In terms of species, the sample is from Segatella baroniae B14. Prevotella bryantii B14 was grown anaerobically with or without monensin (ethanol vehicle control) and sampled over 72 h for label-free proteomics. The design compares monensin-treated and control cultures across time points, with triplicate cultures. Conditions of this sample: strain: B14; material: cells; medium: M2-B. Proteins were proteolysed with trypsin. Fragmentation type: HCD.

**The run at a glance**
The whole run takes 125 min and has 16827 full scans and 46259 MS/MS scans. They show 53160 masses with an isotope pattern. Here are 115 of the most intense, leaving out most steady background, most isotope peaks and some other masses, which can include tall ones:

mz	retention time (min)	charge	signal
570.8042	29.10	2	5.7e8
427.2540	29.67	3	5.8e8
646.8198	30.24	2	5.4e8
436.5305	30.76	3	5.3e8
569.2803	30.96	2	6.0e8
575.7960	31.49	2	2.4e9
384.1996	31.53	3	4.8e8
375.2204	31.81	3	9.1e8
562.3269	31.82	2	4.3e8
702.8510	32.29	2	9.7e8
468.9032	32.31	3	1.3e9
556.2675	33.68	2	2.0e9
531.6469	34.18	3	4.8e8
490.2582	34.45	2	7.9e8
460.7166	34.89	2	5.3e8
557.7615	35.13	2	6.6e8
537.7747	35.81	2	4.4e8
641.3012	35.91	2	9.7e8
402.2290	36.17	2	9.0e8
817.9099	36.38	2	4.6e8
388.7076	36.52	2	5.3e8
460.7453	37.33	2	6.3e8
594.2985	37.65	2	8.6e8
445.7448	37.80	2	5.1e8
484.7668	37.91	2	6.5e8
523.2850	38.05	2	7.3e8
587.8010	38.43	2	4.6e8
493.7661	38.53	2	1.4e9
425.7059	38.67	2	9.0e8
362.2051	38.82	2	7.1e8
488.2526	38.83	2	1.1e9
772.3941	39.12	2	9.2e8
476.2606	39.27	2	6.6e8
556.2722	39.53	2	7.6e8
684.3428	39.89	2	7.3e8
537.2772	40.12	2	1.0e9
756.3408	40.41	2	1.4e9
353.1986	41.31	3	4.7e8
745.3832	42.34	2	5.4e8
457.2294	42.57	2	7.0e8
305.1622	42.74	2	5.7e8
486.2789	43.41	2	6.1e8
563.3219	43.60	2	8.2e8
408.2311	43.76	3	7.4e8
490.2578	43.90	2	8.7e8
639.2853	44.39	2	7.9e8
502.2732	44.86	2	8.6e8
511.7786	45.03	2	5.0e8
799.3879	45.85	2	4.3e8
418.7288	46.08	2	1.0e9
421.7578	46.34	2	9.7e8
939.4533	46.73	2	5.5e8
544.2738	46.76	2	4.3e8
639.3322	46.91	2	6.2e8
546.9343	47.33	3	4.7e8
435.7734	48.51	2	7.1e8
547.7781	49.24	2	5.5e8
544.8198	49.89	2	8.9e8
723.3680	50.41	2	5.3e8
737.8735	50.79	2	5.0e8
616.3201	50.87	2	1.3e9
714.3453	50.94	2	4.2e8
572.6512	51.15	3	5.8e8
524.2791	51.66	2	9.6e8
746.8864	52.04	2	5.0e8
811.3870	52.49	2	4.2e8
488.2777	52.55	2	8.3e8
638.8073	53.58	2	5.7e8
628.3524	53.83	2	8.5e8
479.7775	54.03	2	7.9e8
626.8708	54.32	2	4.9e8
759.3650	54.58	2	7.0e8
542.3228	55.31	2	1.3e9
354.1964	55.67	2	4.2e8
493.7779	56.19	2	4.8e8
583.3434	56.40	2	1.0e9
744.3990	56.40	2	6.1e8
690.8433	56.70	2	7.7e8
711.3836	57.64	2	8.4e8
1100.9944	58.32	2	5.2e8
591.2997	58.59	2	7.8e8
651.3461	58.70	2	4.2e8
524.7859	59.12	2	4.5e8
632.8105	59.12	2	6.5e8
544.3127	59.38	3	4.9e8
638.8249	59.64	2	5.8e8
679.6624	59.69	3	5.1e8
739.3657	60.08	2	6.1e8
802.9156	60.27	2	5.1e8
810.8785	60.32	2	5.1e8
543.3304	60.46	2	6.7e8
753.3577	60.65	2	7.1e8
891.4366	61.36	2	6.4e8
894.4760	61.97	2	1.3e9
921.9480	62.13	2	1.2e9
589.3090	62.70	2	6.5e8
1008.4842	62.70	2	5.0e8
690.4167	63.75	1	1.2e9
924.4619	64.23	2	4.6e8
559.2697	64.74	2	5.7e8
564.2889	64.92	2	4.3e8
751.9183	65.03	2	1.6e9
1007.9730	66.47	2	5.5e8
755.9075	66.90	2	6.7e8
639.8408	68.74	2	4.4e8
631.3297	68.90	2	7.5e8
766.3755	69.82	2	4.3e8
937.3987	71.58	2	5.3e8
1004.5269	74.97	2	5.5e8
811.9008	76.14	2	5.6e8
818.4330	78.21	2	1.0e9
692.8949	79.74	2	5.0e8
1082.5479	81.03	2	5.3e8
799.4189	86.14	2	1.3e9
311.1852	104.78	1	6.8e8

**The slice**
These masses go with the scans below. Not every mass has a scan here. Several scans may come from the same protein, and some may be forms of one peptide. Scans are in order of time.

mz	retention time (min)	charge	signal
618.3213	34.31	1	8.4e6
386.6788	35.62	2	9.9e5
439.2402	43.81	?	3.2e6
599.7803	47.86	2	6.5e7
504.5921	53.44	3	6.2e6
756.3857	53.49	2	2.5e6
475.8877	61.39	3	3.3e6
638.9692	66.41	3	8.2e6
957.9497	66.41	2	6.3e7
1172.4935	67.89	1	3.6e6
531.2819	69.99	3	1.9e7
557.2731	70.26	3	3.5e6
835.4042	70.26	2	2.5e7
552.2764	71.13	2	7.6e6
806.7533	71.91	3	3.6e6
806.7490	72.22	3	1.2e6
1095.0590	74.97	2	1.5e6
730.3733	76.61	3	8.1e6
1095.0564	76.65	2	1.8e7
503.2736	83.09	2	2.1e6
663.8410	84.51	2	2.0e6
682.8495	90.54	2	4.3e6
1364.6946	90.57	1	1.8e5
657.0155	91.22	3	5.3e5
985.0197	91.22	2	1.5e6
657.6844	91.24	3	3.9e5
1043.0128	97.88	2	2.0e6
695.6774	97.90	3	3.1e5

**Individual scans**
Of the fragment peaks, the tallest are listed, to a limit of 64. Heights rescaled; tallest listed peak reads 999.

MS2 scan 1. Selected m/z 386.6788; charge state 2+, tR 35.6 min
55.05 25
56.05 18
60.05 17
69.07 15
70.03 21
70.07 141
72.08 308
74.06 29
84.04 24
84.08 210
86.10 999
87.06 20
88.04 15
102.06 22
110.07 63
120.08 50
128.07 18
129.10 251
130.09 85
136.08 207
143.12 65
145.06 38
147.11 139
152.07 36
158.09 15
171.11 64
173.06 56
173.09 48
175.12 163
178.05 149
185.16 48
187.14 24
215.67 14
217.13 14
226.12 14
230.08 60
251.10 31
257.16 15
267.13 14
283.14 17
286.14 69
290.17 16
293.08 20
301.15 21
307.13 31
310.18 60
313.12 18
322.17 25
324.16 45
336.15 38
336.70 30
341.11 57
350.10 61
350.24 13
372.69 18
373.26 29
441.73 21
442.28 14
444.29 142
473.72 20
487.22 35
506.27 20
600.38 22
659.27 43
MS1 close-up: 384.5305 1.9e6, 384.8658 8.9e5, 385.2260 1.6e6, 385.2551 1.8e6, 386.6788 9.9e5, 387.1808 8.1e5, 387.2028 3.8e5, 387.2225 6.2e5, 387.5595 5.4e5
Best match: no reliable match

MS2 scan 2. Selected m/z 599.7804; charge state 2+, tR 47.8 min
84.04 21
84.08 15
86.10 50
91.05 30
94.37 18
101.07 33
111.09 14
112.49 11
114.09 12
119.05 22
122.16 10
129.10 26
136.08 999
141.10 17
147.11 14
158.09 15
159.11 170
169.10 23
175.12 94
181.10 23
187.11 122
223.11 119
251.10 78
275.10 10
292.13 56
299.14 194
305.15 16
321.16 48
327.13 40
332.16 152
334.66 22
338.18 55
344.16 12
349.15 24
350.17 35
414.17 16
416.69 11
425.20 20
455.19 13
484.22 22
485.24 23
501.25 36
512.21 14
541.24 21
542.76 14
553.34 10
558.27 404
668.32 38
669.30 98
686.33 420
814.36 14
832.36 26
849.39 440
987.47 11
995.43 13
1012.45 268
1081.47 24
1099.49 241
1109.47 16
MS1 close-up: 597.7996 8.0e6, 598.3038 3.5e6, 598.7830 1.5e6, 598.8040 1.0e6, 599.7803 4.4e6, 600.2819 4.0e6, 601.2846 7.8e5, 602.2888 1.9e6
Best match: VSYYQGYYR, 0.99
Source protein: Outer membrane protein transport protein (Ompp1/fadl/todx) (PBR_1255, D8DTK4, Segatella baroniae)
Explained peaks:
* 175.12 = y_1+
* 338.18 = y_2+
* 501.25 = y_3+
* 558.27 = y_4+
* 686.33 = y_5+
* 849.39 = y_6+
* 425.20 = y_6++
* 1012.45 = y_7+
* 1099.49 = y_8+
* 187.11 = b_2+
* 350.17 = b_3+
* 158.09 = y_1-NH3+
* 321.16 = y_2-NH3+
* 484.22 = y_3-NH3+
* 541.24 = y_4-NH3+
* 669.30 = y_5-NH3+
* 832.36 = y_6-NH3+
* 416.69 = y_6-NH3++
* 995.43 = y_7-NH3+
* 1081.47 = y_8-H2O+
* 169.10 = b_2-H2O+
* 332.16 = b_3-H2O+
* 159.11 = a_2+
* 223.11 = int. SY-CO
* 251.10 = int. SY
* 292.13 = int. YQ
* 299.14 = int. YY-CO
* 327.13 = int. YY
* 349.15 = int. YQG
* 414.17 = int. SYY
* 455.19 = int. YYQ
* 512.21 = int. YYQG
* 84.04 = immonium Q-NH3
* 101.07 = immonium Q
* 136.08 = immonium Y

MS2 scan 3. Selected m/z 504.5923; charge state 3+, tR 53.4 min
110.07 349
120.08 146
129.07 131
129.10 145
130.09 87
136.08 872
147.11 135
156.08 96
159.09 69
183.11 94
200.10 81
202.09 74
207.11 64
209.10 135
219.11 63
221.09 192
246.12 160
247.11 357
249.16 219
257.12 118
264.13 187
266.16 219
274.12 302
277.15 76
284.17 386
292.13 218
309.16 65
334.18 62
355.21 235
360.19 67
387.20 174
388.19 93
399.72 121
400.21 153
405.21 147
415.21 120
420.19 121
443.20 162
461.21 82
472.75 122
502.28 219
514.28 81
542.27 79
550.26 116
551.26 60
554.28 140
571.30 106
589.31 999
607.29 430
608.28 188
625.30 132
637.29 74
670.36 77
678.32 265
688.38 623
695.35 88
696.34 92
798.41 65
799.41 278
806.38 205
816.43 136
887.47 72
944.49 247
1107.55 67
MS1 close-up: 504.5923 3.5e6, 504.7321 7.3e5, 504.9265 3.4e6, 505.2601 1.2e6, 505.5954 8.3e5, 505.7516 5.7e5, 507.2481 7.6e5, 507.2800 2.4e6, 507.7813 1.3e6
Best match: QYIYGAQVSFAHK, 0.99
Source protein: Outer membrane protein transport protein (Ompp1/fadl/todx) (PBR_1255, D8DTK4, Segatella baroniae)
Explained peaks:
* 147.11 = y_1+
* 284.17 = y_2+
* 355.21 = y_3+
* 502.28 = y_4+
* 589.31 = y_5+
* 688.38 = y_6+
* 816.43 = y_7+
* 887.47 = y_8+
* 944.49 = y_9+
* 472.75 = y_9++
* 1107.55 = y_10+
* 554.28 = y_10++
* 292.13 = b_2+
* 405.21 = b_3+
* 625.30 = b_5+
* 696.34 = b_6+
* 129.10 = y_1-H2O+
* 130.09 = y_1-NH3+
* 266.16 = y_2-H2O+
* 571.30 = y_5-H2O+
* 670.36 = y_6-H2O+
* 799.41 = y_7-NH3+
* 399.72 = y_7-H2O++
* 400.21 = y_7-NH3++
* 274.12 = b_2-H2O+
* 387.20 = b_3-H2O+
* 388.19 = b_3-NH3+
* 550.26 = b_4-H2O+
* 607.29 = b_5-H2O+
* 678.32 = b_6-H2O+
* 806.38 = b_7-H2O+
* 264.13 = a_2+
* 129.07 = int. GA
* 200.10 = int. AQ
* 209.10 = int. AH
* 219.11 = int. FA
* 221.09 = int. YG
* 249.16 = int. YI-CO
* 257.12 = int. GAQ
* 277.15 = int. YI
* 334.18 = int. IYG
* 420.19 = int. YGAQ
* 443.20 = int. SFAH
* 110.07 = immonium H
* 120.08 = immonium F
* 136.08 = immonium Y

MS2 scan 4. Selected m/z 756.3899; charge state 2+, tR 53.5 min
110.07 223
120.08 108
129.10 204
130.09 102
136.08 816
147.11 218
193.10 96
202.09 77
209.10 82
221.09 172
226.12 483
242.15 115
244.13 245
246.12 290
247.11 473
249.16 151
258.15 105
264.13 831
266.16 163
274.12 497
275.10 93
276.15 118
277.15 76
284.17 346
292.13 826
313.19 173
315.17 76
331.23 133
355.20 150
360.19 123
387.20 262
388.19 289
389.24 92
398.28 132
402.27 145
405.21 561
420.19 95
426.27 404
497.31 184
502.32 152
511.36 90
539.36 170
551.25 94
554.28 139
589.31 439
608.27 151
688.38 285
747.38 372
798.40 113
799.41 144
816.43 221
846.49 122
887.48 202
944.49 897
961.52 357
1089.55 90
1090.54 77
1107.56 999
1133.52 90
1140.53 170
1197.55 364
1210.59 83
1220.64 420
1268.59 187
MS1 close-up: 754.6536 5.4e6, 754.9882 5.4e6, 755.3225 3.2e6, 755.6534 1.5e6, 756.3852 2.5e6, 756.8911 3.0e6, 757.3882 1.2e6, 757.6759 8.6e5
The same neutral mass as scan 3, at another charge and at about the same time. The peaks in common include scan 3's y_2+, y_5+, y_6+, y_7+, y_8+, y_9+, y_10+ and y_10++.
Best match: QYIYGAQVSFAHK, 0.90
Source protein: Outer membrane protein transport protein (Ompp1/fadl/todx) (PBR_1255, D8DTK4, Segatella baroniae)
Explained peaks:
* 147.11 = y_1+
* 284.17 = y_2+
* 589.31 = y_5+
* 688.38 = y_6+
* 816.43 = y_7+
* 887.48 = y_8+
* 944.49 = y_9+
* 1107.56 = y_10+
* 554.28 = y_10++
* 1220.64 = y_11+
* 292.13 = b_2+
* 405.21 = b_3+
* 129.10 = y_1-H2O+
* 130.09 = y_1-NH3+
* 266.16 = y_2-H2O+
* 799.41 = y_7-NH3+
* 1089.55 = y_10-H2O+
* 1090.54 = y_10-NH3+
* 274.12 = b_2-H2O+
* 275.10 = b_2-NH3+
* 387.20 = b_3-H2O+
* 388.19 = b_3-NH3+
* 551.25 = b_4-NH3+
* 608.27 = b_5-NH3+
* 1140.53 = b_10-NH3+
* 1210.59 = b_11-H2O+
* 264.13 = a_2+
* 747.38 = precursor-H2O++
* 193.10 = int. YG-CO
* 209.10 = int. AH
* 221.09 = int. YG
* 249.16 = int. YI-CO
* 277.15 = int. YI
* 315.17 = int. QVS
* 420.19 = int. YGAQ
* 110.07 = immonium H
* 120.08 = immonium F
* 136.08 = immonium Y

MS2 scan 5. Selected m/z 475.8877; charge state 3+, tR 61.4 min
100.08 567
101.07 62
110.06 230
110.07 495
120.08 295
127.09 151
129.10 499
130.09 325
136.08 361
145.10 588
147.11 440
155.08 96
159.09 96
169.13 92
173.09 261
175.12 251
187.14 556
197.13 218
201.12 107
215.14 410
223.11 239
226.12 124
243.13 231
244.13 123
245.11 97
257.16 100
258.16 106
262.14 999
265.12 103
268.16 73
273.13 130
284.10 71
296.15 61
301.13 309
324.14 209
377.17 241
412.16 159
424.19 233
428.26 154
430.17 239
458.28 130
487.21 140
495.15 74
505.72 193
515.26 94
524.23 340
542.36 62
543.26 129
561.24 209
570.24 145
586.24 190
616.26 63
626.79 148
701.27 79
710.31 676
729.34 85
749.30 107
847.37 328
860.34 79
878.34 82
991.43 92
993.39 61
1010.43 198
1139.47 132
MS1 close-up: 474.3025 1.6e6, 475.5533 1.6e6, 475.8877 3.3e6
Best match: ATLEYHWFDDK selected as M+1, 0.99
Source protein: Outer membrane protein transport protein (Ompp1/fadl/todx) (PBR_1255, D8DTK4, Segatella baroniae)
Explained peaks:
* 147.11 = y_1+
* 262.14 = y_2+
* 377.17 = y_3+
* 524.23 = y_4+
* 710.31 = y_5+
* 847.37 = y_6+
* 424.19 = y_6++
* 1010.43 = y_7+
* 505.72 = y_7++
* 1139.47 = y_8+
* 570.24 = y_8++
* 626.79 = y_9++
* 173.09 = b_2+
* 129.10 = y_1-H2O+
* 130.09 = y_1-NH3+
* 244.13 = y_2-H2O+
* 245.11 = y_2-NH3+
* 561.24 = y_8-H2O++
* 155.08 = b_2-H2O+
* 268.16 = b_3-H2O+
* 145.10 = a_2+
* 187.14 = int. TL-CO
* 197.13 = int. TL-H2O
* 215.14 = int. TL
* 243.13 = int. LE
* 273.13 = int. YH-CO
* 296.15 = int. HW-CO
* 301.13 = int. YH
* 324.14 = int. HW
* 412.16 = int. EYH-H2O
* 430.17 = int. EYH
* 487.21 = int. YHW
* 543.26 = int. LEYH
* 586.24 = int. HWFD
* 110.07 = immonium H
* 120.08 = immonium F
* 136.08 = immonium Y
* 159.09 = immonium W

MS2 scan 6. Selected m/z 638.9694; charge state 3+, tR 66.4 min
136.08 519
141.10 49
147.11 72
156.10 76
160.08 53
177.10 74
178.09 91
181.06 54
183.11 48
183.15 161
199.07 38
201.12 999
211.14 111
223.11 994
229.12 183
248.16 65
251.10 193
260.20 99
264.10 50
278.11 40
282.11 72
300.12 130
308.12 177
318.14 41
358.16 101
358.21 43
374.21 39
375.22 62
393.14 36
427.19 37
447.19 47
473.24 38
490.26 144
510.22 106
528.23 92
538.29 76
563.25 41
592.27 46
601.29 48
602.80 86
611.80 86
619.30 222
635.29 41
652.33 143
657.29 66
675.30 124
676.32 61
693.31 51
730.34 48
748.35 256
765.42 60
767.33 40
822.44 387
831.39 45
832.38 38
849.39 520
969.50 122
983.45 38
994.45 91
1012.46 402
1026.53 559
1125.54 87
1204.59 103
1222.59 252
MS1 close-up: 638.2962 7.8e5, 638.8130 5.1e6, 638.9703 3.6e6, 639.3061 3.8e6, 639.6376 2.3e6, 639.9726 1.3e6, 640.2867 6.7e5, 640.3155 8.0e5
Best match: DIESTFPLYTEENQTK, 0.99
Source protein: Outer membrane protein transport protein (Ompp1/fadl/todx) (PBR_1255, D8DTK4, Segatella baroniae)
Explained peaks:
* 147.11 = y_1+
* 248.16 = y_2+
* 490.26 = y_4+
* 619.30 = y_5+
* 748.35 = y_6+
* 849.39 = y_7+
* 1012.46 = y_8+
* 1125.54 = y_9+
* 1222.59 = y_10+
* 611.80 = y_10++
* 229.12 = b_2+
* 358.16 = b_3+
* 693.31 = b_6+
* 358.21 = y_3-H2O+
* 601.29 = y_5-H2O+
* 730.34 = y_6-H2O+
* 831.39 = y_7-H2O+
* 832.38 = y_7-NH3+
* 994.45 = y_8-H2O+
* 1204.59 = y_10-H2O+
* 602.80 = y_10-H2O++
* 528.23 = b_5-H2O+
* 675.30 = b_6-H2O+
* 201.12 = a_2+
* 183.15 = int. PL-CO
* 211.14 = int. PL
* 374.21 = int. PLY
* 136.08 = immonium Y
Likely interfering peptide: SYGFGLNYDLK (2+, m/z 638.81): b_2+ 251.10, y_2+ 260.20, b_3+ 308.12, y_3+ 375.22, y_4+ 538.29, y_5+ 652.33, y_7+ 822.44, y_8+ 969.50, y_9+ 1026.53

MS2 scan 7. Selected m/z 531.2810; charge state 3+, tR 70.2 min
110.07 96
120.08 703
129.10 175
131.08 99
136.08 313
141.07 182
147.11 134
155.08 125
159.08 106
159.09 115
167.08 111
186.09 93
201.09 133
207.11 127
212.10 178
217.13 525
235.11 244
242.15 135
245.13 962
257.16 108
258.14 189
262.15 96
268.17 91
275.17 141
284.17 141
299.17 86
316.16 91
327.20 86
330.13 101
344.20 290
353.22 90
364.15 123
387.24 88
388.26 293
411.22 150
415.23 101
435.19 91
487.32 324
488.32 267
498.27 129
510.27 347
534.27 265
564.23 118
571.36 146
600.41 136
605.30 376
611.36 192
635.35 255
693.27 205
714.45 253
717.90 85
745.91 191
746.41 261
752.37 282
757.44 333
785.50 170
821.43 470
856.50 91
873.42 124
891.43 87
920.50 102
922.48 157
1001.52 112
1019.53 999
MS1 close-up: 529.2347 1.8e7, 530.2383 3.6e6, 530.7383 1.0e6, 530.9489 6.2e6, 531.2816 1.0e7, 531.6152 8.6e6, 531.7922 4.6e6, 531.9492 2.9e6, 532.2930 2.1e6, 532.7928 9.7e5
Best match: ASAPFVPGLFASYHK, 0.99
Source protein: Outer membrane protein transport protein (Ompp1/fadl/todx) (PBR_1255, D8DTK4, Segatella baroniae)
Explained peaks:
* 147.11 = y_1+
* 284.17 = y_2+
* 534.27 = y_4+
* 605.30 = y_5+
* 752.37 = y_6+
* 922.48 = y_8+
* 1019.53 = y_9+
* 510.27 = y_9++
* 159.08 = b_2+
* 129.10 = y_1-H2O+
* 1001.52 = y_9-H2O+
* 141.07 = b_2-H2O+
* 212.10 = b_3-H2O+
* 131.08 = a_2+
* 268.17 = int. PGL
* 316.16 = int. APF
* 344.20 = int. PFV
* 415.23 = int. APFV
* 498.27 = int. PFVPG
* 611.36 = int. PFVPGL
* 110.07 = immonium H
* 120.08 = immonium F
* 136.08 = immonium Y
Likely interfering peptide: YAEAEEIANIVIQK (3+, m/z 530.95): b_2+ 235.11, y_2+ 275.17, b_3+ 364.15, y_3+ 388.26, b_4+ 435.19, y_4+ 487.32, b_5+ 564.23, y_5+ 600.41, b_6+ 693.27, y_6+ 714.45

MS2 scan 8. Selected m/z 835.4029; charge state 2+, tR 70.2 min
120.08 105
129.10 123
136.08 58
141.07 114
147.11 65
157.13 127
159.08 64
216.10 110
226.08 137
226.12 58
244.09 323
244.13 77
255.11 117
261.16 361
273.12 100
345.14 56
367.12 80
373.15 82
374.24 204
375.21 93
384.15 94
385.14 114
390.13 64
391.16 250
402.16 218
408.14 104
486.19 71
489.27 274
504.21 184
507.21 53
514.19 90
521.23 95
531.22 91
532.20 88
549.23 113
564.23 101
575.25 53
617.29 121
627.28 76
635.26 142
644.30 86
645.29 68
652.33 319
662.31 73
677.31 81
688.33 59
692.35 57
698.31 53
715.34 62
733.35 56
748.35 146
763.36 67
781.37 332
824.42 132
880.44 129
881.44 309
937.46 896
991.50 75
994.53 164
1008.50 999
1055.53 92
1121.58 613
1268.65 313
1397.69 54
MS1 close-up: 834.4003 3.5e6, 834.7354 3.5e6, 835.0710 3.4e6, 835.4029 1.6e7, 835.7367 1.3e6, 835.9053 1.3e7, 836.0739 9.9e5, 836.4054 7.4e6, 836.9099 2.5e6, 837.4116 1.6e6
Best match: GTNEFLAGVEYDINK, 0.99
Source protein: Outer membrane protein transport protein (Ompp1/fadl/todx) (PBR_1255, D8DTK4, Segatella baroniae)
Explained peaks:
* 147.11 = y_1+
* 261.16 = y_2+
* 374.24 = y_3+
* 489.27 = y_4+
* 652.33 = y_5+
* 781.37 = y_6+
* 880.44 = y_7+
* 937.46 = y_8+
* 1008.50 = y_9+
* 1121.58 = y_10+
* 1268.65 = y_11+
* 1397.69 = y_12+
* 159.08 = b_2+
* 273.12 = b_3+
* 402.16 = b_4+
* 549.23 = b_5+
* 662.31 = b_6+
* 733.35 = b_7+
* 129.10 = y_1-H2O+
* 244.13 = y_2-NH3+
* 763.36 = y_6-H2O+
* 141.07 = b_2-H2O+
* 255.11 = b_3-H2O+
* 384.15 = b_4-H2O+
* 385.14 = b_4-NH3+
* 531.22 = b_5-H2O+
* 532.20 = b_5-NH3+
* 644.30 = b_6-H2O+
* 645.29 = b_6-NH3+
* 715.34 = b_7-H2O+
* 521.23 = a_5+
* 216.10 = int. TN
* 226.08 = int. NE-H2O
* 244.09 = int. NE
* 345.14 = int. TNE
* 373.15 = int. NEF-H2O
* 390.13 = int. EYD-H2O
* 391.16 = int. NEF
* 408.14 = int. EYD
* 507.21 = int. VEYD
* 120.08 = immonium F
* 136.08 = immonium Y

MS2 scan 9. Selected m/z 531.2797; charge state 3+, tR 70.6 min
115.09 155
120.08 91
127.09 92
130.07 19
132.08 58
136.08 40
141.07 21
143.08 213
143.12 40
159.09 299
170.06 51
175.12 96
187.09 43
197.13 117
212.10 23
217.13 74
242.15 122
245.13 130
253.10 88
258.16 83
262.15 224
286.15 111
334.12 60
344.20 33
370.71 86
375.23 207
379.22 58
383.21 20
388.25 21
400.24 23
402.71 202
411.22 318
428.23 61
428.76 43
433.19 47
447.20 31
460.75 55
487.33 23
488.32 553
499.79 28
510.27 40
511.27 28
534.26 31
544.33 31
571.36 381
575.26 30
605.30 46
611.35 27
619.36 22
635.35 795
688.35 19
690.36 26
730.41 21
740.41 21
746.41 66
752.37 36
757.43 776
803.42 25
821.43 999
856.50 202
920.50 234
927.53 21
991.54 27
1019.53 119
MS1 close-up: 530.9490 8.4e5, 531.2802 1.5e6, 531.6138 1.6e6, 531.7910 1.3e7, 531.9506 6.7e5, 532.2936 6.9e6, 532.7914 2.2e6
The same precursor as scan 7 and at about the same time. Shared peaks include that scan's y_4+, y_5+, y_6+, y_9+ and y_9++.
Best match: ASAPFVPGLFASYHK, 0.90
Source protein: Outer membrane protein transport protein (Ompp1/fadl/todx) (PBR_1255, D8DTK4, Segatella baroniae)
Explained peaks:
* 534.26 = y_4+
* 605.30 = y_5+
* 752.37 = y_6+
* 1019.53 = y_9+
* 510.27 = y_9++
* 141.07 = b_2-H2O+
* 212.10 = b_3-H2O+
* 120.08 = immonium F
* 136.08 = immonium Y
Likely interfering peptide: AAVWM[+15.9949]LLSR (2+, m/z 531.79): b_2+ 143.08, y_1+ 175.12, b_3+ 242.15, y_2+ 262.15, y_3+ 375.23, b_4+ 428.23, y_4+ 488.32, b_5+ 575.26, y_5+ 635.35, b_6+ 688.35, y_6+ 821.43, y_7+ 920.50, y_8+ 991.54

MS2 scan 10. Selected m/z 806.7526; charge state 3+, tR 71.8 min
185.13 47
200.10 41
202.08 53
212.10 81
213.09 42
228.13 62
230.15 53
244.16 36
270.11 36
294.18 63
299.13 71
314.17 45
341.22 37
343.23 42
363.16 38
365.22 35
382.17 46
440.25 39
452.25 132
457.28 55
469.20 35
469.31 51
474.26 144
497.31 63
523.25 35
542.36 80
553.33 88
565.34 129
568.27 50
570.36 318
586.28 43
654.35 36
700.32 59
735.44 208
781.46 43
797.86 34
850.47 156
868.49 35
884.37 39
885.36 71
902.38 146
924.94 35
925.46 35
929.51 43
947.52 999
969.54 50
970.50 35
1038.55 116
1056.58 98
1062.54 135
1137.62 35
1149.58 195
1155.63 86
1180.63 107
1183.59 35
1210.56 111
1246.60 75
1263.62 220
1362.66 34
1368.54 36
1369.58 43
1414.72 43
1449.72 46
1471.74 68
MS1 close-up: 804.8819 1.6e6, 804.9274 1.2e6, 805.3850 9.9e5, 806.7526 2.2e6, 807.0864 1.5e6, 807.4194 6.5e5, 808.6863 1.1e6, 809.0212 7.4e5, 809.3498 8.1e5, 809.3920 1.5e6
Best match: TKLNIPNSTSVNSDPDGLLSAFK, 0.99
Source protein: Outer membrane protein transport protein (Ompp1/fadl/todx) (PBR_1255, D8DTK4, Segatella baroniae)
Explained peaks:
* 294.18 = y_2+
* 365.22 = y_3+
* 452.25 = y_4+
* 565.34 = y_5+
* 735.44 = y_7+
* 850.47 = y_8+
* 947.52 = y_9+
* 474.26 = y_9++
* 1062.54 = y_10+
* 1149.58 = y_11+
* 1263.62 = y_12+
* 1362.66 = y_13+
* 1449.72 = y_14+
* 924.94 = y_18++
* 230.15 = b_2+
* 343.23 = b_3+
* 457.28 = b_4+
* 570.36 = b_5+
* 781.46 = b_7+
* 868.49 = b_8+
* 969.54 = b_9+
* 1056.58 = b_10+
* 1155.63 = b_11+
* 1471.74 = b_14+
* 929.51 = y_9-H2O+
* 1246.60 = y_12-NH3+
* 440.25 = b_4-NH3+
* 553.33 = b_5-NH3+
* 1038.55 = b_10-H2O+
* 1137.62 = b_11-H2O+
* 542.36 = a_5+
* 202.08 = int. NS
* 212.10 = int. PN
* 213.09 = int. DP
* 228.13 = int. LN
* 270.11 = int. PDG
* 299.13 = int. PNS
* 341.22 = int. LNI
* 469.31 = int. KLNI
* 586.28 = int. PNSTSV

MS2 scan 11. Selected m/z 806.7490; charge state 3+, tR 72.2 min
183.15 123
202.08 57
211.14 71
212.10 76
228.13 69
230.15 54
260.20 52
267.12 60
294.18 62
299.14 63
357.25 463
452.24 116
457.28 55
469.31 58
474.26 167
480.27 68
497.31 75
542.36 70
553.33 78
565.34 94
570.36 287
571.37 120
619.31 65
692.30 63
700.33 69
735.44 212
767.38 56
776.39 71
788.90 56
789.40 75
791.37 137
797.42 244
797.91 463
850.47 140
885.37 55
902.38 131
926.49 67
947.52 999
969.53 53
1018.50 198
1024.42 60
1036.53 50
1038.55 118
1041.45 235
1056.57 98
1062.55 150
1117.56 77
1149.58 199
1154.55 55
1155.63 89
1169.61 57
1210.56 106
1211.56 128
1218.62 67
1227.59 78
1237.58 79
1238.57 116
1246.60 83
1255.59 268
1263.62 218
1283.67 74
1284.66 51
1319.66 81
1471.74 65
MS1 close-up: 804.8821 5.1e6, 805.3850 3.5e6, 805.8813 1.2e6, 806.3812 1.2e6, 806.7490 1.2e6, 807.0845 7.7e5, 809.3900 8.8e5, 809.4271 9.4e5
The same precursor as scan 10 and at about the same time. Recurring here: that scan's y_5+, y_7+, y_8+, y_9+, y_9++, y_10+, y_11+ and y_12+.
Best match: TKLNIPNSTSVNSDPDGLLSAFK, 0.90
Source protein: Outer membrane protein transport protein (Ompp1/fadl/todx) (PBR_1255, D8DTK4, Segatella baroniae)
Explained peaks:
* 294.18 = y_2+
* 452.24 = y_4+
* 565.34 = y_5+
* 735.44 = y_7+
* 850.47 = y_8+
* 947.52 = y_9+
* 474.26 = y_9++
* 1062.55 = y_10+
* 1149.58 = y_11+
* 1263.62 = y_12+
* 230.15 = b_2+
* 457.28 = b_4+
* 570.36 = b_5+
* 969.53 = b_9+
* 1056.57 = b_10+
* 1155.63 = b_11+
* 1471.74 = b_14+
* 1246.60 = y_12-NH3+
* 767.38 = y_15-NH3++
* 553.33 = b_5-NH3+
* 1038.55 = b_10-H2O+
* 776.39 = b_15-NH3++
* 542.36 = a_5+
* 183.15 = int. IP-CO
* 202.08 = int. NS
* 211.14 = int. IP
* 212.10 = int. PN
* 228.13 = int. LN
* 299.14 = int. PNS
* 469.31 = int. KLNI

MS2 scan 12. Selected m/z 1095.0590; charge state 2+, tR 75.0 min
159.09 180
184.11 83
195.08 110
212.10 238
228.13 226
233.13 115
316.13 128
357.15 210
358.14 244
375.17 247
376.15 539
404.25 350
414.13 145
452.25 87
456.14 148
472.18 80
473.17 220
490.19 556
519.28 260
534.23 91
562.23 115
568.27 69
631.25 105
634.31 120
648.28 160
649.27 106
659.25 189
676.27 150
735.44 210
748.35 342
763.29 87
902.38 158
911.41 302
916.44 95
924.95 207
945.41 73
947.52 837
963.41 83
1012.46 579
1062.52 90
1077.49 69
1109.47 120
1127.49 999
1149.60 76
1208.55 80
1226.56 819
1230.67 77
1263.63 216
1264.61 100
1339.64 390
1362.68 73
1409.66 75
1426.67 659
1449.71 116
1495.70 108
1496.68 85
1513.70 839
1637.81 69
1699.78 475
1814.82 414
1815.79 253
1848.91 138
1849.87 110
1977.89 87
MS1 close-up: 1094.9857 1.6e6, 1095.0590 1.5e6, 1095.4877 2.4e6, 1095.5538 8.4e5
Compared with scan 11, this peptide measures about 229.12 Da lighter. Recurring here: that scan's y_4+, y_7+, y_9+, y_11+ and y_12+.
Best match: LNIPNSTSVNSDPDGLLSAFK, 0.99
Source protein: Outer membrane protein transport protein (Ompp1/fadl/todx) (PBR_1255, D8DTK4, Segatella baroniae)
Explained peaks:
* 452.25 = y_4+
* 735.44 = y_7+
* 947.52 = y_9+
* 1149.60 = y_11+
* 1263.63 = y_12+
* 1362.68 = y_13+
* 1449.71 = y_14+
* 1637.81 = y_16+
* 1848.91 = y_18+
* 924.95 = y_18++
* 228.13 = b_2+
* 1339.64 = b_13+
* 916.44 = y_18-NH3++
Likely interfering peptide: NPYDWSSLVDTYNDDGSLK (2+, m/z 1094.99): b_2+ 212.10, b_3+ 375.17, y_4+ 404.25, b_4+ 490.19, y_5+ 519.28, y_6+ 634.31, b_5+ 676.27, y_7+ 748.35, y_8+ 911.41, y_9+ 1012.46, y_10+ 1127.49, y_11+ 1226.56, y_13+ 1426.67, y_14+ 1513.70, y_15+ 1699.78, y_16+ 1814.82

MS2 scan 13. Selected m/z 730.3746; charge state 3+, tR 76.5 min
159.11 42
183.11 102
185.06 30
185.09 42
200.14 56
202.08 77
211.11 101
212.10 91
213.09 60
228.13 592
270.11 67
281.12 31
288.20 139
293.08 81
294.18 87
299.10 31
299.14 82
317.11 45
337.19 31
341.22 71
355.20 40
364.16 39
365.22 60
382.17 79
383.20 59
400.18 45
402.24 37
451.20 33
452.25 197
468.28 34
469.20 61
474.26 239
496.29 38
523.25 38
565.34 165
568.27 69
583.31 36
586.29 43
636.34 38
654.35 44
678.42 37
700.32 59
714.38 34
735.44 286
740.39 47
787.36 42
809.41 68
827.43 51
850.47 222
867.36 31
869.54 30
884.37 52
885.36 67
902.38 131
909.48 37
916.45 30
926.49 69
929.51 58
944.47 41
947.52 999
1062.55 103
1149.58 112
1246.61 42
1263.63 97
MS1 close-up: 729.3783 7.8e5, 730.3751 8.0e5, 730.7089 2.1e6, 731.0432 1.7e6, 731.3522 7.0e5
Same neutral mass as scan 12, in a different charge state, but 2 min later. The peaks in common include scan 12's b_2+, y_4+, y_7+, y_9+, y_11+ and y_12+.
Best match: LNIPNSTSVNSDPDGLLSAFK, 0.99
Source protein: Outer membrane protein transport protein (Ompp1/fadl/todx) (PBR_1255, D8DTK4, Segatella baroniae)
Explained peaks:
* 294.18 = y_2+
* 365.22 = y_3+
* 183.11 = y_3++
* 452.25 = y_4+
* 565.34 = y_5+
* 678.42 = y_6+
* 735.44 = y_7+
* 850.47 = y_8+
* 947.52 = y_9+
* 474.26 = y_9++
* 1062.55 = y_10+
* 1149.58 = y_11+
* 1263.63 = y_12+
* 228.13 = b_2+
* 341.22 = b_3+
* 740.39 = b_7+
* 827.43 = b_8+
* 926.49 = b_9+
* 929.51 = y_9-H2O+
* 1246.61 = y_12-NH3+
* 916.45 = y_18-NH3++
* 211.11 = b_2-NH3+
* 809.41 = b_8-H2O+
* 909.48 = b_9-NH3+
* 200.14 = a_2+
* 185.09 = int. DP-CO
* 202.08 = int. NS
* 212.10 = int. PN
* 213.09 = int. DP
* 270.11 = int. PDG
* 281.12 = int. PNS-H2O
* 299.10 = int. NSD-H2O
* 299.14 = int. PNS
* 317.11 = int. NSD
* 383.20 = int. PDGL
* 400.18 = int. PNST
* 583.31 = int. PDGLLS
* 586.29 = int. PNSTSV

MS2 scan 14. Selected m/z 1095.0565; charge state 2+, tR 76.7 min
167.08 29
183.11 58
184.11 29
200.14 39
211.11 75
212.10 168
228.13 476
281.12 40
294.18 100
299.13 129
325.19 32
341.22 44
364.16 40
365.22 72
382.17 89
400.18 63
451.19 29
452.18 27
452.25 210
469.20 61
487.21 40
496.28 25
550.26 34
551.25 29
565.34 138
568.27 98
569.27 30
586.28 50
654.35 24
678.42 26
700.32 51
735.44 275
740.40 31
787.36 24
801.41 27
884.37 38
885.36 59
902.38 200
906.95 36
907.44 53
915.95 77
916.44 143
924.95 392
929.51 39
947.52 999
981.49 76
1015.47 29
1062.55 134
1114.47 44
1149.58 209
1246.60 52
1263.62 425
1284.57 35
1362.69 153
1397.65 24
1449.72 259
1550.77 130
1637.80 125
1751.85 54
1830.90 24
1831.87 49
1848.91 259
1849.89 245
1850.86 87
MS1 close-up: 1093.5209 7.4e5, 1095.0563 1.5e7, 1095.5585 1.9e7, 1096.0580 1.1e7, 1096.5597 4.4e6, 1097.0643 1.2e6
Same neutral mass as scan 13, at another charge and at about the same time. Shared peaks include scan 13's y_4+, y_5+, y_6+, y_7+, y_9+, y_10+, y_11+ and y_12+.
Best match: LNIPNSTSVNSDPDGLLSAFK, 0.99
Source protein: Outer membrane protein transport protein (Ompp1/fadl/todx) (PBR_1255, D8DTK4, Segatella baroniae)
Explained peaks:
* 294.18 = y_2+
* 365.22 = y_3+
* 452.25 = y_4+
* 565.34 = y_5+
* 678.42 = y_6+
* 735.44 = y_7+
* 947.52 = y_9+
* 1062.55 = y_10+
* 1149.58 = y_11+
* 1263.62 = y_12+
* 1362.69 = y_13+
* 1449.72 = y_14+
* 1550.77 = y_15+
* 1637.80 = y_16+
* 1751.85 = y_17+
* 1848.91 = y_18+
* 924.95 = y_18++
* 981.49 = y_19++
* 228.13 = b_2+
* 341.22 = b_3+
* 740.40 = b_7+
* 929.51 = y_9-H2O+
* 1246.60 = y_12-NH3+
* 1831.87 = y_18-NH3+
* 915.95 = y_18-H2O++
* 916.44 = y_18-NH3++
* 211.11 = b_2-NH3+
* 200.14 = a_2+
* 184.11 = int. PN-CO
* 212.10 = int. PN
* 281.12 = int. PNS-H2O
* 299.13 = int. PNS
* 325.19 = int. NIP
* 400.18 = int. PNST
* 487.21 = int. PNSTS
* 496.28 = int. PDGLL
* 586.28 = int. PNSTSV

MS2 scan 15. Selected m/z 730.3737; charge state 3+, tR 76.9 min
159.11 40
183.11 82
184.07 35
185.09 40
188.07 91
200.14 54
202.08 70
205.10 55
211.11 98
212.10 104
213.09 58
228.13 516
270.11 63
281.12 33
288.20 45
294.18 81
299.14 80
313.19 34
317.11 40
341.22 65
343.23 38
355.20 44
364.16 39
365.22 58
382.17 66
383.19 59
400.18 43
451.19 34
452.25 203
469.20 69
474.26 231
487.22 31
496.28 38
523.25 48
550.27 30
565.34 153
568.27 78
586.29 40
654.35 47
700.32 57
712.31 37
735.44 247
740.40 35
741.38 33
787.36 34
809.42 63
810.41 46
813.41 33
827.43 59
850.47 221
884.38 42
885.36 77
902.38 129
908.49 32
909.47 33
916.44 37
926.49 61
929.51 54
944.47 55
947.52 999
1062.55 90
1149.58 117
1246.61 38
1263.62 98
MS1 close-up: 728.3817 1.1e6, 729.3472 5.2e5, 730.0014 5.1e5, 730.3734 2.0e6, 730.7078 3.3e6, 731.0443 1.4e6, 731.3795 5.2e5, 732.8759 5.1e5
The same neutral mass as scan 14, at another charge and at about the same time. Recurring here: that scan's y_3+, y_4+, y_5+, y_7+, y_9+, y_10+, y_11+ and y_12+.
Best match: LNIPNSTSVNSDPDGLLSAFK, 0.99
Source protein: Outer membrane protein transport protein (Ompp1/fadl/todx) (PBR_1255, D8DTK4, Segatella baroniae)
Explained peaks:
* 294.18 = y_2+
* 365.22 = y_3+
* 183.11 = y_3++
* 452.25 = y_4+
* 565.34 = y_5+
* 735.44 = y_7+
* 850.47 = y_8+
* 947.52 = y_9+
* 474.26 = y_9++
* 1062.55 = y_10+
* 1149.58 = y_11+
* 1263.62 = y_12+
* 228.13 = b_2+
* 341.22 = b_3+
* 740.40 = b_7+
* 827.43 = b_8+
* 926.49 = b_9+
* 929.51 = y_9-H2O+
* 916.44 = y_18-NH3++
* 211.11 = b_2-NH3+
* 809.42 = b_8-H2O+
* 908.49 = b_9-H2O+
* 909.47 = b_9-NH3+
* 200.14 = a_2+
* 184.07 = int. NS-H2O
* 185.09 = int. DP-CO
* 202.08 = int. NS
* 212.10 = int. PN
* 213.09 = int. DP
* 281.12 = int. PNS-H2O
* 299.14 = int. PNS
* 317.11 = int. NSD
* 383.19 = int. PDGL
* 400.18 = int. PNST
* 487.22 = int. PNSTS
* 586.29 = int. PNSTSV

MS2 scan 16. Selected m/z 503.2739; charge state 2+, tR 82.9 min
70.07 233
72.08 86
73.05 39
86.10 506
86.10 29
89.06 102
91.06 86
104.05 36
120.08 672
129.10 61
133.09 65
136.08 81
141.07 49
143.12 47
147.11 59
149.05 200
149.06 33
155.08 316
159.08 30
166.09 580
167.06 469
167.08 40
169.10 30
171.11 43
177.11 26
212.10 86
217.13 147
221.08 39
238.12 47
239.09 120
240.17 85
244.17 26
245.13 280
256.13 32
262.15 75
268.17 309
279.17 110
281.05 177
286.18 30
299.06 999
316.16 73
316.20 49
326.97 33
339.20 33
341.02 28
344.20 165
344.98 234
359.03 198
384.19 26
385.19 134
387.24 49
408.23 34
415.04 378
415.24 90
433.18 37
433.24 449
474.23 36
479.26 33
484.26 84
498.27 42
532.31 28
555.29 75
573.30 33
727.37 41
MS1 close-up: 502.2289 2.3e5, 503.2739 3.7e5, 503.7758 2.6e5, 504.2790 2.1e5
Compared with scan 7, this peptide measures about 586.29 Da lighter. The peaks in common include that scan's b_2+. Shifted by that mass: that scan's y_6+ to 166.09 (y_1+ here), y_9+ to 433.24 (y_4+ here).
Best match: ASAPFVPGLF, 0.98
Source protein: Outer membrane protein transport protein (Ompp1/fadl/todx) (PBR_1255, D8DTK4, Segatella baroniae)
Explained peaks:
* 166.09 = y_1+
* 279.17 = y_2+
* 433.24 = y_4+
* 532.31 = y_5+
* 159.08 = b_2+
* 474.23 = b_5+
* 573.30 = b_6+
* 727.37 = b_8+
* 415.24 = y_4-H2O+
* 141.07 = b_2-H2O+
* 212.10 = b_3-H2O+
* 555.29 = b_6-H2O+
* 238.12 = int. SAP-H2O
* 256.13 = int. SAP
* 268.17 = int. PGL
* 316.16 = int. APF
* 344.20 = int. PFV
* 498.27 = int. PFVPG
* 70.07 = immonium P
* 72.08 = immonium V
* 86.10 = immonium L/I
* 120.08 = immonium F

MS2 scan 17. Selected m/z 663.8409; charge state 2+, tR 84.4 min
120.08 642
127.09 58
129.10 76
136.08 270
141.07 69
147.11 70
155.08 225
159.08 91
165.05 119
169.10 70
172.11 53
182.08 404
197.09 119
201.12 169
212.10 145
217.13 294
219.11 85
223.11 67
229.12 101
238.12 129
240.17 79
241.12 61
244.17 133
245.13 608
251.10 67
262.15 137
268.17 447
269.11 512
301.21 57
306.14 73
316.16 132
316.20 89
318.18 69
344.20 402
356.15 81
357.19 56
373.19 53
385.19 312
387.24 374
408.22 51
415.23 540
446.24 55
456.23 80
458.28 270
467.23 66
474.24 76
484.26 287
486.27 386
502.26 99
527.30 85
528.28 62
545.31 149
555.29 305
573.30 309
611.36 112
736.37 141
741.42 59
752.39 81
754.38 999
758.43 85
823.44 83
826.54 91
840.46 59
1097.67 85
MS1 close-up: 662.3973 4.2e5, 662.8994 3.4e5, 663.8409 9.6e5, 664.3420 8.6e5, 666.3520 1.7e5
Against scan 7, this peptide measures about 265.15 Da lighter. Recurring here: that scan's b_2+. Moved by the same mass: that scan's y_4+ to 269.11 (y_2+ here), y_9+ to 754.38 (y_7+ here).
Best match: ASAPFVPGLFASY, 0.99
Source protein: Outer membrane protein transport protein (Ompp1/fadl/todx) (PBR_1255, D8DTK4, Segatella baroniae)
Explained peaks:
* 182.08 = y_1+
* 269.11 = y_2+
* 754.38 = y_7+
* 159.08 = b_2+
* 474.24 = b_5+
* 573.30 = b_6+
* 840.46 = b_9+
* 251.10 = y_2-H2O+
* 736.37 = y_7-H2O+
* 141.07 = b_2-H2O+
* 212.10 = b_3-H2O+
* 456.23 = b_5-H2O+
* 555.29 = b_6-H2O+
* 446.24 = a_5+
* 545.31 = a_6+
* 268.17 = int. PGL
* 306.14 = int. FAS
* 316.16 = int. APF
* 318.18 = int. GLF
* 344.20 = int. PFV
* 415.23 = int. APFV
* 486.27 = int. PGLFA
* 611.36 = int. PFVPGL
* 120.08 = immonium F
* 136.08 = immonium Y

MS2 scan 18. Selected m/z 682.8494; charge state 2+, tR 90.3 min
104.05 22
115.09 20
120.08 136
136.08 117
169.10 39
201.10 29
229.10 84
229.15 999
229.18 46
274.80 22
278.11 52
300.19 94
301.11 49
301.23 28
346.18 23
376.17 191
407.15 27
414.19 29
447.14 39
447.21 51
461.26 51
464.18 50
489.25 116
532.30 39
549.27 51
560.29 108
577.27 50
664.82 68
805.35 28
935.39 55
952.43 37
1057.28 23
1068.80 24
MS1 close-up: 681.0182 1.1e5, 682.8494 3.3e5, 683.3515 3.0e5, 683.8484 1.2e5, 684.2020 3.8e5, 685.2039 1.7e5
Best match: YNEGLPMFIAPL, 0.99
Source protein: Outer membrane protein transport protein (Ompp1/fadl/todx) (PBR_1255, D8DTK4, Segatella baroniae)
Explained peaks:
* 229.15 = y_2+
* 300.19 = y_3+
* 278.11 = b_2+
* 407.15 = b_3+
* 464.18 = b_4+
* 577.27 = b_5+
* 805.35 = b_7+
* 952.43 = b_8+
* 447.14 = b_4-NH3+
* 935.39 = b_8-NH3+
* 549.27 = a_5+
* 169.10 = int. AP
* 229.10 = int. PM
* 301.11 = int. NEG
* 376.17 = int. PMF
* 489.25 = int. LPMF
* 560.29 = int. PMFIA
* 104.05 = immonium M
* 120.08 = immonium F
* 136.08 = immonium Y

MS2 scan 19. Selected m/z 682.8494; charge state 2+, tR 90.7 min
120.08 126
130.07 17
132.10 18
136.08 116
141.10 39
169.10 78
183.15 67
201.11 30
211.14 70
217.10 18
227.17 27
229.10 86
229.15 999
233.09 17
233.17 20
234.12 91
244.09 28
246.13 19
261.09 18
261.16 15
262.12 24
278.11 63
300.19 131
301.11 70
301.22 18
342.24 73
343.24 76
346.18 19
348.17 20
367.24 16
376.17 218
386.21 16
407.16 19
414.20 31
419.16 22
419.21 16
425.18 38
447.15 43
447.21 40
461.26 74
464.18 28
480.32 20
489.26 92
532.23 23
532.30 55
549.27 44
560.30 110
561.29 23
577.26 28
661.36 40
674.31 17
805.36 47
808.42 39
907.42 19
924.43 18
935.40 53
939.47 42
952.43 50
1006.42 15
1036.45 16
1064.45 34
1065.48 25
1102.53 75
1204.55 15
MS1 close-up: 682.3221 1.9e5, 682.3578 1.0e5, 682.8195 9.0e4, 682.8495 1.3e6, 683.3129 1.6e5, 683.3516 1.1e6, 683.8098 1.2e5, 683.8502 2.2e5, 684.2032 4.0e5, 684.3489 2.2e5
Same precursor as scan 18 and at about the same time. Shared peaks include scan 18's b_2+, b_3+, b_4+, b_5+, b_7+, b_8+, y_2+ and y_3+.
Best match: YNEGLPMFIAPL, 0.99
Source protein: Outer membrane protein transport protein (Ompp1/fadl/todx) (PBR_1255, D8DTK4, Segatella baroniae)
Explained peaks:
* 132.10 = y_1+
* 229.15 = y_2+
* 300.19 = y_3+
* 278.11 = b_2+
* 407.16 = b_3+
* 464.18 = b_4+
* 577.26 = b_5+
* 674.31 = b_6+
* 805.36 = b_7+
* 952.43 = b_8+
* 211.14 = y_2-H2O+
* 261.09 = b_2-NH3+
* 447.15 = b_4-NH3+
* 935.40 = b_8-NH3+
* 549.27 = a_5+
* 924.43 = a_8+
* 141.10 = int. AP-CO
* 169.10 = int. AP
* 201.11 = int. PM-CO
* 229.10 = int. PM
* 233.17 = int. FI-CO
* 244.09 = int. NE
* 261.16 = int. FI
* 301.11 = int. NEG
* 376.17 = int. PMF
* 414.20 = int. NEGL
* 489.26 = int. LPMF
* 120.08 = immonium F
* 136.08 = immonium Y

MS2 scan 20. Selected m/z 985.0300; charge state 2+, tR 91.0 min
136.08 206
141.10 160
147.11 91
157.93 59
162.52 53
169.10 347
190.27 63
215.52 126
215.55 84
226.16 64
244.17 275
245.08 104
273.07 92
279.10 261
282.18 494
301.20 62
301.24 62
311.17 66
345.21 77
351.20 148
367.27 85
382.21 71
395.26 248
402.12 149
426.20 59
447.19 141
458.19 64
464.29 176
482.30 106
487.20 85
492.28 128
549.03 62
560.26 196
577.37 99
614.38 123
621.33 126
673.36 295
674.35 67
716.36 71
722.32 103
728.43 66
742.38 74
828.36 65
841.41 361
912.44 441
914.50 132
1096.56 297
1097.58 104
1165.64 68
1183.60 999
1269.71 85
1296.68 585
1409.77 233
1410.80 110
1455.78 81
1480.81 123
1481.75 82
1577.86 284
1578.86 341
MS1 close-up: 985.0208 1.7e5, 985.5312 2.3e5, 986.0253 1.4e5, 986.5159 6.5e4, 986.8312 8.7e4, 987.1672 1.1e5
Best match: YDIPALLSIAAGYEFTPK, 0.90
Source protein: Outer membrane protein transport protein (Ompp1/fadl/todx) (PBR_1255, D8DTK4, Segatella baroniae)
Explained peaks:
* 147.11 = y_1+
* 244.17 = y_2+
* 345.21 = y_3+
* 492.28 = y_4+
* 621.33 = y_5+
* 841.41 = y_7+
* 912.44 = y_8+
* 1096.56 = y_10+
* 1183.60 = y_11+
* 1296.68 = y_12+
* 1409.77 = y_13+
* 1480.81 = y_14+
* 1577.86 = y_15+
* 279.10 = b_2+
* 560.26 = b_5+
* 673.36 = b_6+
* 226.16 = y_2-H2O+
* 141.10 = int. PA-CO
* 169.10 = int. PA
* 282.18 = int. IPA
* 395.26 = int. IPAL
* 482.30 = int. PALLS
* 136.08 = immonium Y
* 1578.86 = y_15+ isotope

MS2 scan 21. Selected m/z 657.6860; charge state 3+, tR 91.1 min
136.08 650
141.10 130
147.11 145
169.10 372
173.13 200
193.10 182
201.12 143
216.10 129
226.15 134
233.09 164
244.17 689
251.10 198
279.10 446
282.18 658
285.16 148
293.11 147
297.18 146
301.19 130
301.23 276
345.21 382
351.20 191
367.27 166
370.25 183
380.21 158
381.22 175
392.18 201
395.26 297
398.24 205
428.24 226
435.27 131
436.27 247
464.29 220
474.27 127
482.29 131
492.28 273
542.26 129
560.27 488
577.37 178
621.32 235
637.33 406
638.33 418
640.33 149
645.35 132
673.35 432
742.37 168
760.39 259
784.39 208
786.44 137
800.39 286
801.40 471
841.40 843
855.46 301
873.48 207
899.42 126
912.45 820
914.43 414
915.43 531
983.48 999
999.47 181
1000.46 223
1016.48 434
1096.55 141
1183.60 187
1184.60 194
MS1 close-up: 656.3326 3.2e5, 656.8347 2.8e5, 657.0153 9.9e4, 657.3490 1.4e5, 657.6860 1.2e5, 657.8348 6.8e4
Best match: YDIPALLSIAAGYEFTPK selected as M+2, 0.99
Source protein: Outer membrane protein transport protein (Ompp1/fadl/todx) (PBR_1255, D8DTK4, Segatella baroniae)
Explained peaks:
* 147.11 = y_1+
* 244.17 = y_2+
* 345.21 = y_3+
* 492.28 = y_4+
* 621.32 = y_5+
* 784.39 = y_6+
* 841.40 = y_7+
* 912.45 = y_8+
* 983.48 = y_9+
* 1096.55 = y_10+
* 1183.60 = y_11+
* 279.10 = b_2+
* 392.18 = b_3+
* 560.27 = b_5+
* 673.35 = b_6+
* 786.44 = b_7+
* 873.48 = b_8+
* 226.15 = y_2-H2O+
* 474.27 = y_4-H2O+
* 640.33 = y_12-NH3++
* 542.26 = b_5-H2O+
* 855.46 = b_8-H2O+
* 251.10 = a_2+
* 141.10 = int. PA-CO
* 169.10 = int. PA
* 173.13 = int. LS-CO
* 201.12 = int. LS
* 282.18 = int. IPA
* 293.11 = int. YE
* 395.26 = int. IPAL
* 136.08 = immonium Y
* 1184.60 = y_11+ isotope

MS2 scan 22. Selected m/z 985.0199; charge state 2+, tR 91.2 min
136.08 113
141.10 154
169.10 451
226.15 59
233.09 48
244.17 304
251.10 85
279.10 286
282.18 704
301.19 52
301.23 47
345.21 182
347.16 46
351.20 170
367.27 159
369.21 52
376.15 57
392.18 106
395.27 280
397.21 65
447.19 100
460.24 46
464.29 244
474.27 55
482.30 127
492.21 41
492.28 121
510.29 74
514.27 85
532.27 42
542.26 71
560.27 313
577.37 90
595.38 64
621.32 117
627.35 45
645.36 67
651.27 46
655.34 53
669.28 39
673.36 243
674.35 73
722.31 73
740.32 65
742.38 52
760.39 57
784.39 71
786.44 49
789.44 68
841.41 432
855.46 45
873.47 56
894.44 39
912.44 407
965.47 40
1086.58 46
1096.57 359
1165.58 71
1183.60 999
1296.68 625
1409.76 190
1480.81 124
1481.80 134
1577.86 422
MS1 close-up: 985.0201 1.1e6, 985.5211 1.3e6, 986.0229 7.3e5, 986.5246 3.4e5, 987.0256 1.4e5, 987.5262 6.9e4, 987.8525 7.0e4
Same precursor as scan 20 and at about the same time. Shared peaks include scan 20's y_7+, y_8+, y_10+, y_11+, y_12+, y_13+, y_14+ and y_15+.
Best match: YDIPALLSIAAGYEFTPK, 0.99
Source protein: Outer membrane protein transport protein (Ompp1/fadl/todx) (PBR_1255, D8DTK4, Segatella baroniae)
Explained peaks:
* 244.17 = y_2+
* 345.21 = y_3+
* 492.28 = y_4+
* 621.32 = y_5+
* 784.39 = y_6+
* 841.41 = y_7+
* 912.44 = y_8+
* 1096.57 = y_10+
* 1183.60 = y_11+
* 1296.68 = y_12+
* 1409.76 = y_13+
* 1480.81 = y_14+
* 1577.86 = y_15+
* 789.44 = y_15++
* 279.10 = b_2+
* 392.18 = b_3+
* 560.27 = b_5+
* 673.36 = b_6+
* 786.44 = b_7+
* 873.47 = b_8+
* 226.15 = y_2-H2O+
* 474.27 = y_4-H2O+
* 894.44 = y_8-H2O+
* 965.47 = y_9-H2O+
* 1165.58 = y_11-H2O+
* 542.26 = b_5-H2O+
* 655.34 = b_6-H2O+
* 855.46 = b_8-H2O+
* 251.10 = a_2+
* 532.27 = a_5+
* 645.36 = a_6+
* 141.10 = int. PA-CO
* 169.10 = int. PA
* 282.18 = int. IPA
* 395.27 = int. IPAL
* 397.21 = int. DIPA
* 482.30 = int. PALLS
* 595.38 = int. PALLSI
* 136.08 = immonium Y
* 1481.80 = y_14+ isotope

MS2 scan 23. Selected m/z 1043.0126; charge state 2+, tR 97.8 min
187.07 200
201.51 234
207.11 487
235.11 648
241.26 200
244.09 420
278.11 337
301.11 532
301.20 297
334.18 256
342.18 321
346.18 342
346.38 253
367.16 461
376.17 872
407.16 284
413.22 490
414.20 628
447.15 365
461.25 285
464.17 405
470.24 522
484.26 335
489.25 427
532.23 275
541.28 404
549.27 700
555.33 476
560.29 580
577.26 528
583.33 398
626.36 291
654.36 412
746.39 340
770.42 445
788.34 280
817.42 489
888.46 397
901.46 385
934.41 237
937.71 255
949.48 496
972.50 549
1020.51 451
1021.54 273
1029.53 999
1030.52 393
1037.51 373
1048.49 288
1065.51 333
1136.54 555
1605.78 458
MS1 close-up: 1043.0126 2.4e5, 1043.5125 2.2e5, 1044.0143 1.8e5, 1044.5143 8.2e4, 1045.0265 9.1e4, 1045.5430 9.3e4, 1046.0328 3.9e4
Compared with scan 18, the neutral mass is about 720.33 Da heavier. Recurring here: that scan's b_2+, b_3+, b_4+ and b_5+. Moved by the same mass: scan 18's y_2+ to 949.48 (y_9+ here), y_3+ to 1020.51 (y_10+ here).
Best match: YNEGLPMFIAPLMAGIYAN, 0.90
Source protein: Outer membrane protein transport protein (Ompp1/fadl/todx) (PBR_1255, D8DTK4, Segatella baroniae)
Explained peaks:
* 367.16 = y_3+
* 949.48 = y_9+
* 1020.51 = y_10+
* 278.11 = b_2+
* 407.16 = b_3+
* 464.17 = b_4+
* 577.26 = b_5+
* 1065.51 = b_9+
* 1136.54 = b_10+
* 1605.78 = b_15+
* 187.07 = y_2-NH3+
* 447.15 = b_4-NH3+
* 788.34 = b_7-NH3+
* 934.41 = b_8-H2O+
* 1048.49 = b_9-NH3+
* 549.27 = a_5+
* 1037.51 = a_9+
* 301.11 = int. NEG
* 334.18 = int. GIY
* 376.17 = int. PMF
* 413.22 = int. APLM
* 414.20 = int. NEGL
* 470.24 = int. PLMAG
* 489.25 = int. LPMF
* 560.29 = int. PMFIA
* 583.33 = int. PLMAGI

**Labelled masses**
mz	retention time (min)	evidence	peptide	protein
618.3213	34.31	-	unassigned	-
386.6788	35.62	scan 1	unassigned	-
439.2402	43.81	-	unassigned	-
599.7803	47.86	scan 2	VSYYQGYYR	Outer membrane protein transport protein (Ompp1/fadl/todx) (D8DTK4)
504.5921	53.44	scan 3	QYIYGAQVSFAHK	Outer membrane protein transport protein (Ompp1/fadl/todx) (D8DTK4)
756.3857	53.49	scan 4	QYIYGAQVSFAHK	Outer membrane protein transport protein (Ompp1/fadl/todx) (D8DTK4)
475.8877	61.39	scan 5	ATLEYHWFDDK selected as M+1	Outer membrane protein transport protein (Ompp1/fadl/todx) (D8DTK4)
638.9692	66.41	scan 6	DIESTFPLYTEENQTK	Outer membrane protein transport protein (Ompp1/fadl/todx) (D8DTK4)
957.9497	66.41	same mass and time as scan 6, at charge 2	DIESTFPLYTEENQTK	Outer membrane protein transport protein (Ompp1/fadl/todx) (D8DTK4)
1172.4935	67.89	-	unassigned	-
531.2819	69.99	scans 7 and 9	ASAPFVPGLFASYHK	Outer membrane protein transport protein (Ompp1/fadl/todx) (D8DTK4)
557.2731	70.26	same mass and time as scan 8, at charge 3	GTNEFLAGVEYDINK	Outer membrane protein transport protein (Ompp1/fadl/todx) (D8DTK4)
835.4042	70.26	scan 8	GTNEFLAGVEYDINK	Outer membrane protein transport protein (Ompp1/fadl/todx) (D8DTK4)
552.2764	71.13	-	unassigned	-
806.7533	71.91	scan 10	TKLNIPNSTSVNSDPDGLLSAFK	Outer membrane protein transport protein (Ompp1/fadl/todx) (D8DTK4)
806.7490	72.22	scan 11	TKLNIPNSTSVNSDPDGLLSAFK	Outer membrane protein transport protein (Ompp1/fadl/todx) (D8DTK4)
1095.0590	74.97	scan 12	LNIPNSTSVNSDPDGLLSAFK	Outer membrane protein transport protein (Ompp1/fadl/todx) (D8DTK4)
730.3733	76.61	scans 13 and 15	LNIPNSTSVNSDPDGLLSAFK	Outer membrane protein transport protein (Ompp1/fadl/todx) (D8DTK4)
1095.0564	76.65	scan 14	LNIPNSTSVNSDPDGLLSAFK	Outer membrane protein transport protein (Ompp1/fadl/todx) (D8DTK4)
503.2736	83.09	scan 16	ASAPFVPGLF	Outer membrane protein transport protein (Ompp1/fadl/todx) (D8DTK4)
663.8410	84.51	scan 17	ASAPFVPGLFASY	Outer membrane protein transport protein (Ompp1/fadl/todx) (D8DTK4)
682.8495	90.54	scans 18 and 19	YNEGLPMFIAPL	Outer membrane protein transport protein (Ompp1/fadl/todx) (D8DTK4)
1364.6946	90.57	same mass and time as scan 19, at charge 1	YNEGLPMFIAPL	Outer membrane protein transport protein (Ompp1/fadl/todx) (D8DTK4)
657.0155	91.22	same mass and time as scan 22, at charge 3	YDIPALLSIAAGYEFTPK	Outer membrane protein transport protein (Ompp1/fadl/todx) (D8DTK4)
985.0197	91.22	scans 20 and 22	YDIPALLSIAAGYEFTPK	Outer membrane protein transport protein (Ompp1/fadl/todx) (D8DTK4)
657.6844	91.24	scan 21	YDIPALLSIAAGYEFTPK selected as M+2	Outer membrane protein transport protein (Ompp1/fadl/todx) (D8DTK4)
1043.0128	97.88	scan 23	YNEGLPMFIAPLMAGIYAN	Outer membrane protein transport protein (Ompp1/fadl/todx) (D8DTK4)
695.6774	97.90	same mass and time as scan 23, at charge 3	YNEGLPMFIAPLMAGIYAN	Outer membrane protein transport protein (Ompp1/fadl/todx) (D8DTK4)

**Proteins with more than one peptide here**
- Scans 2, 3, 4, 5, 6, 7, 8, 9, 10, 11, 12, 13, 14, 15, 16, 17, 18, 19, 20, 21, 22 and 23: 13 peptides of Outer membrane protein transport protein (Ompp1/fadl/todx) (PBR_1255, D8DTK4, Segatella baroniae). These scans cover residues 58-73, 79-93, 113-131, 151-163, 176-184, 247-269, 276-293, 296-306 and 321-335 of its 426 residues.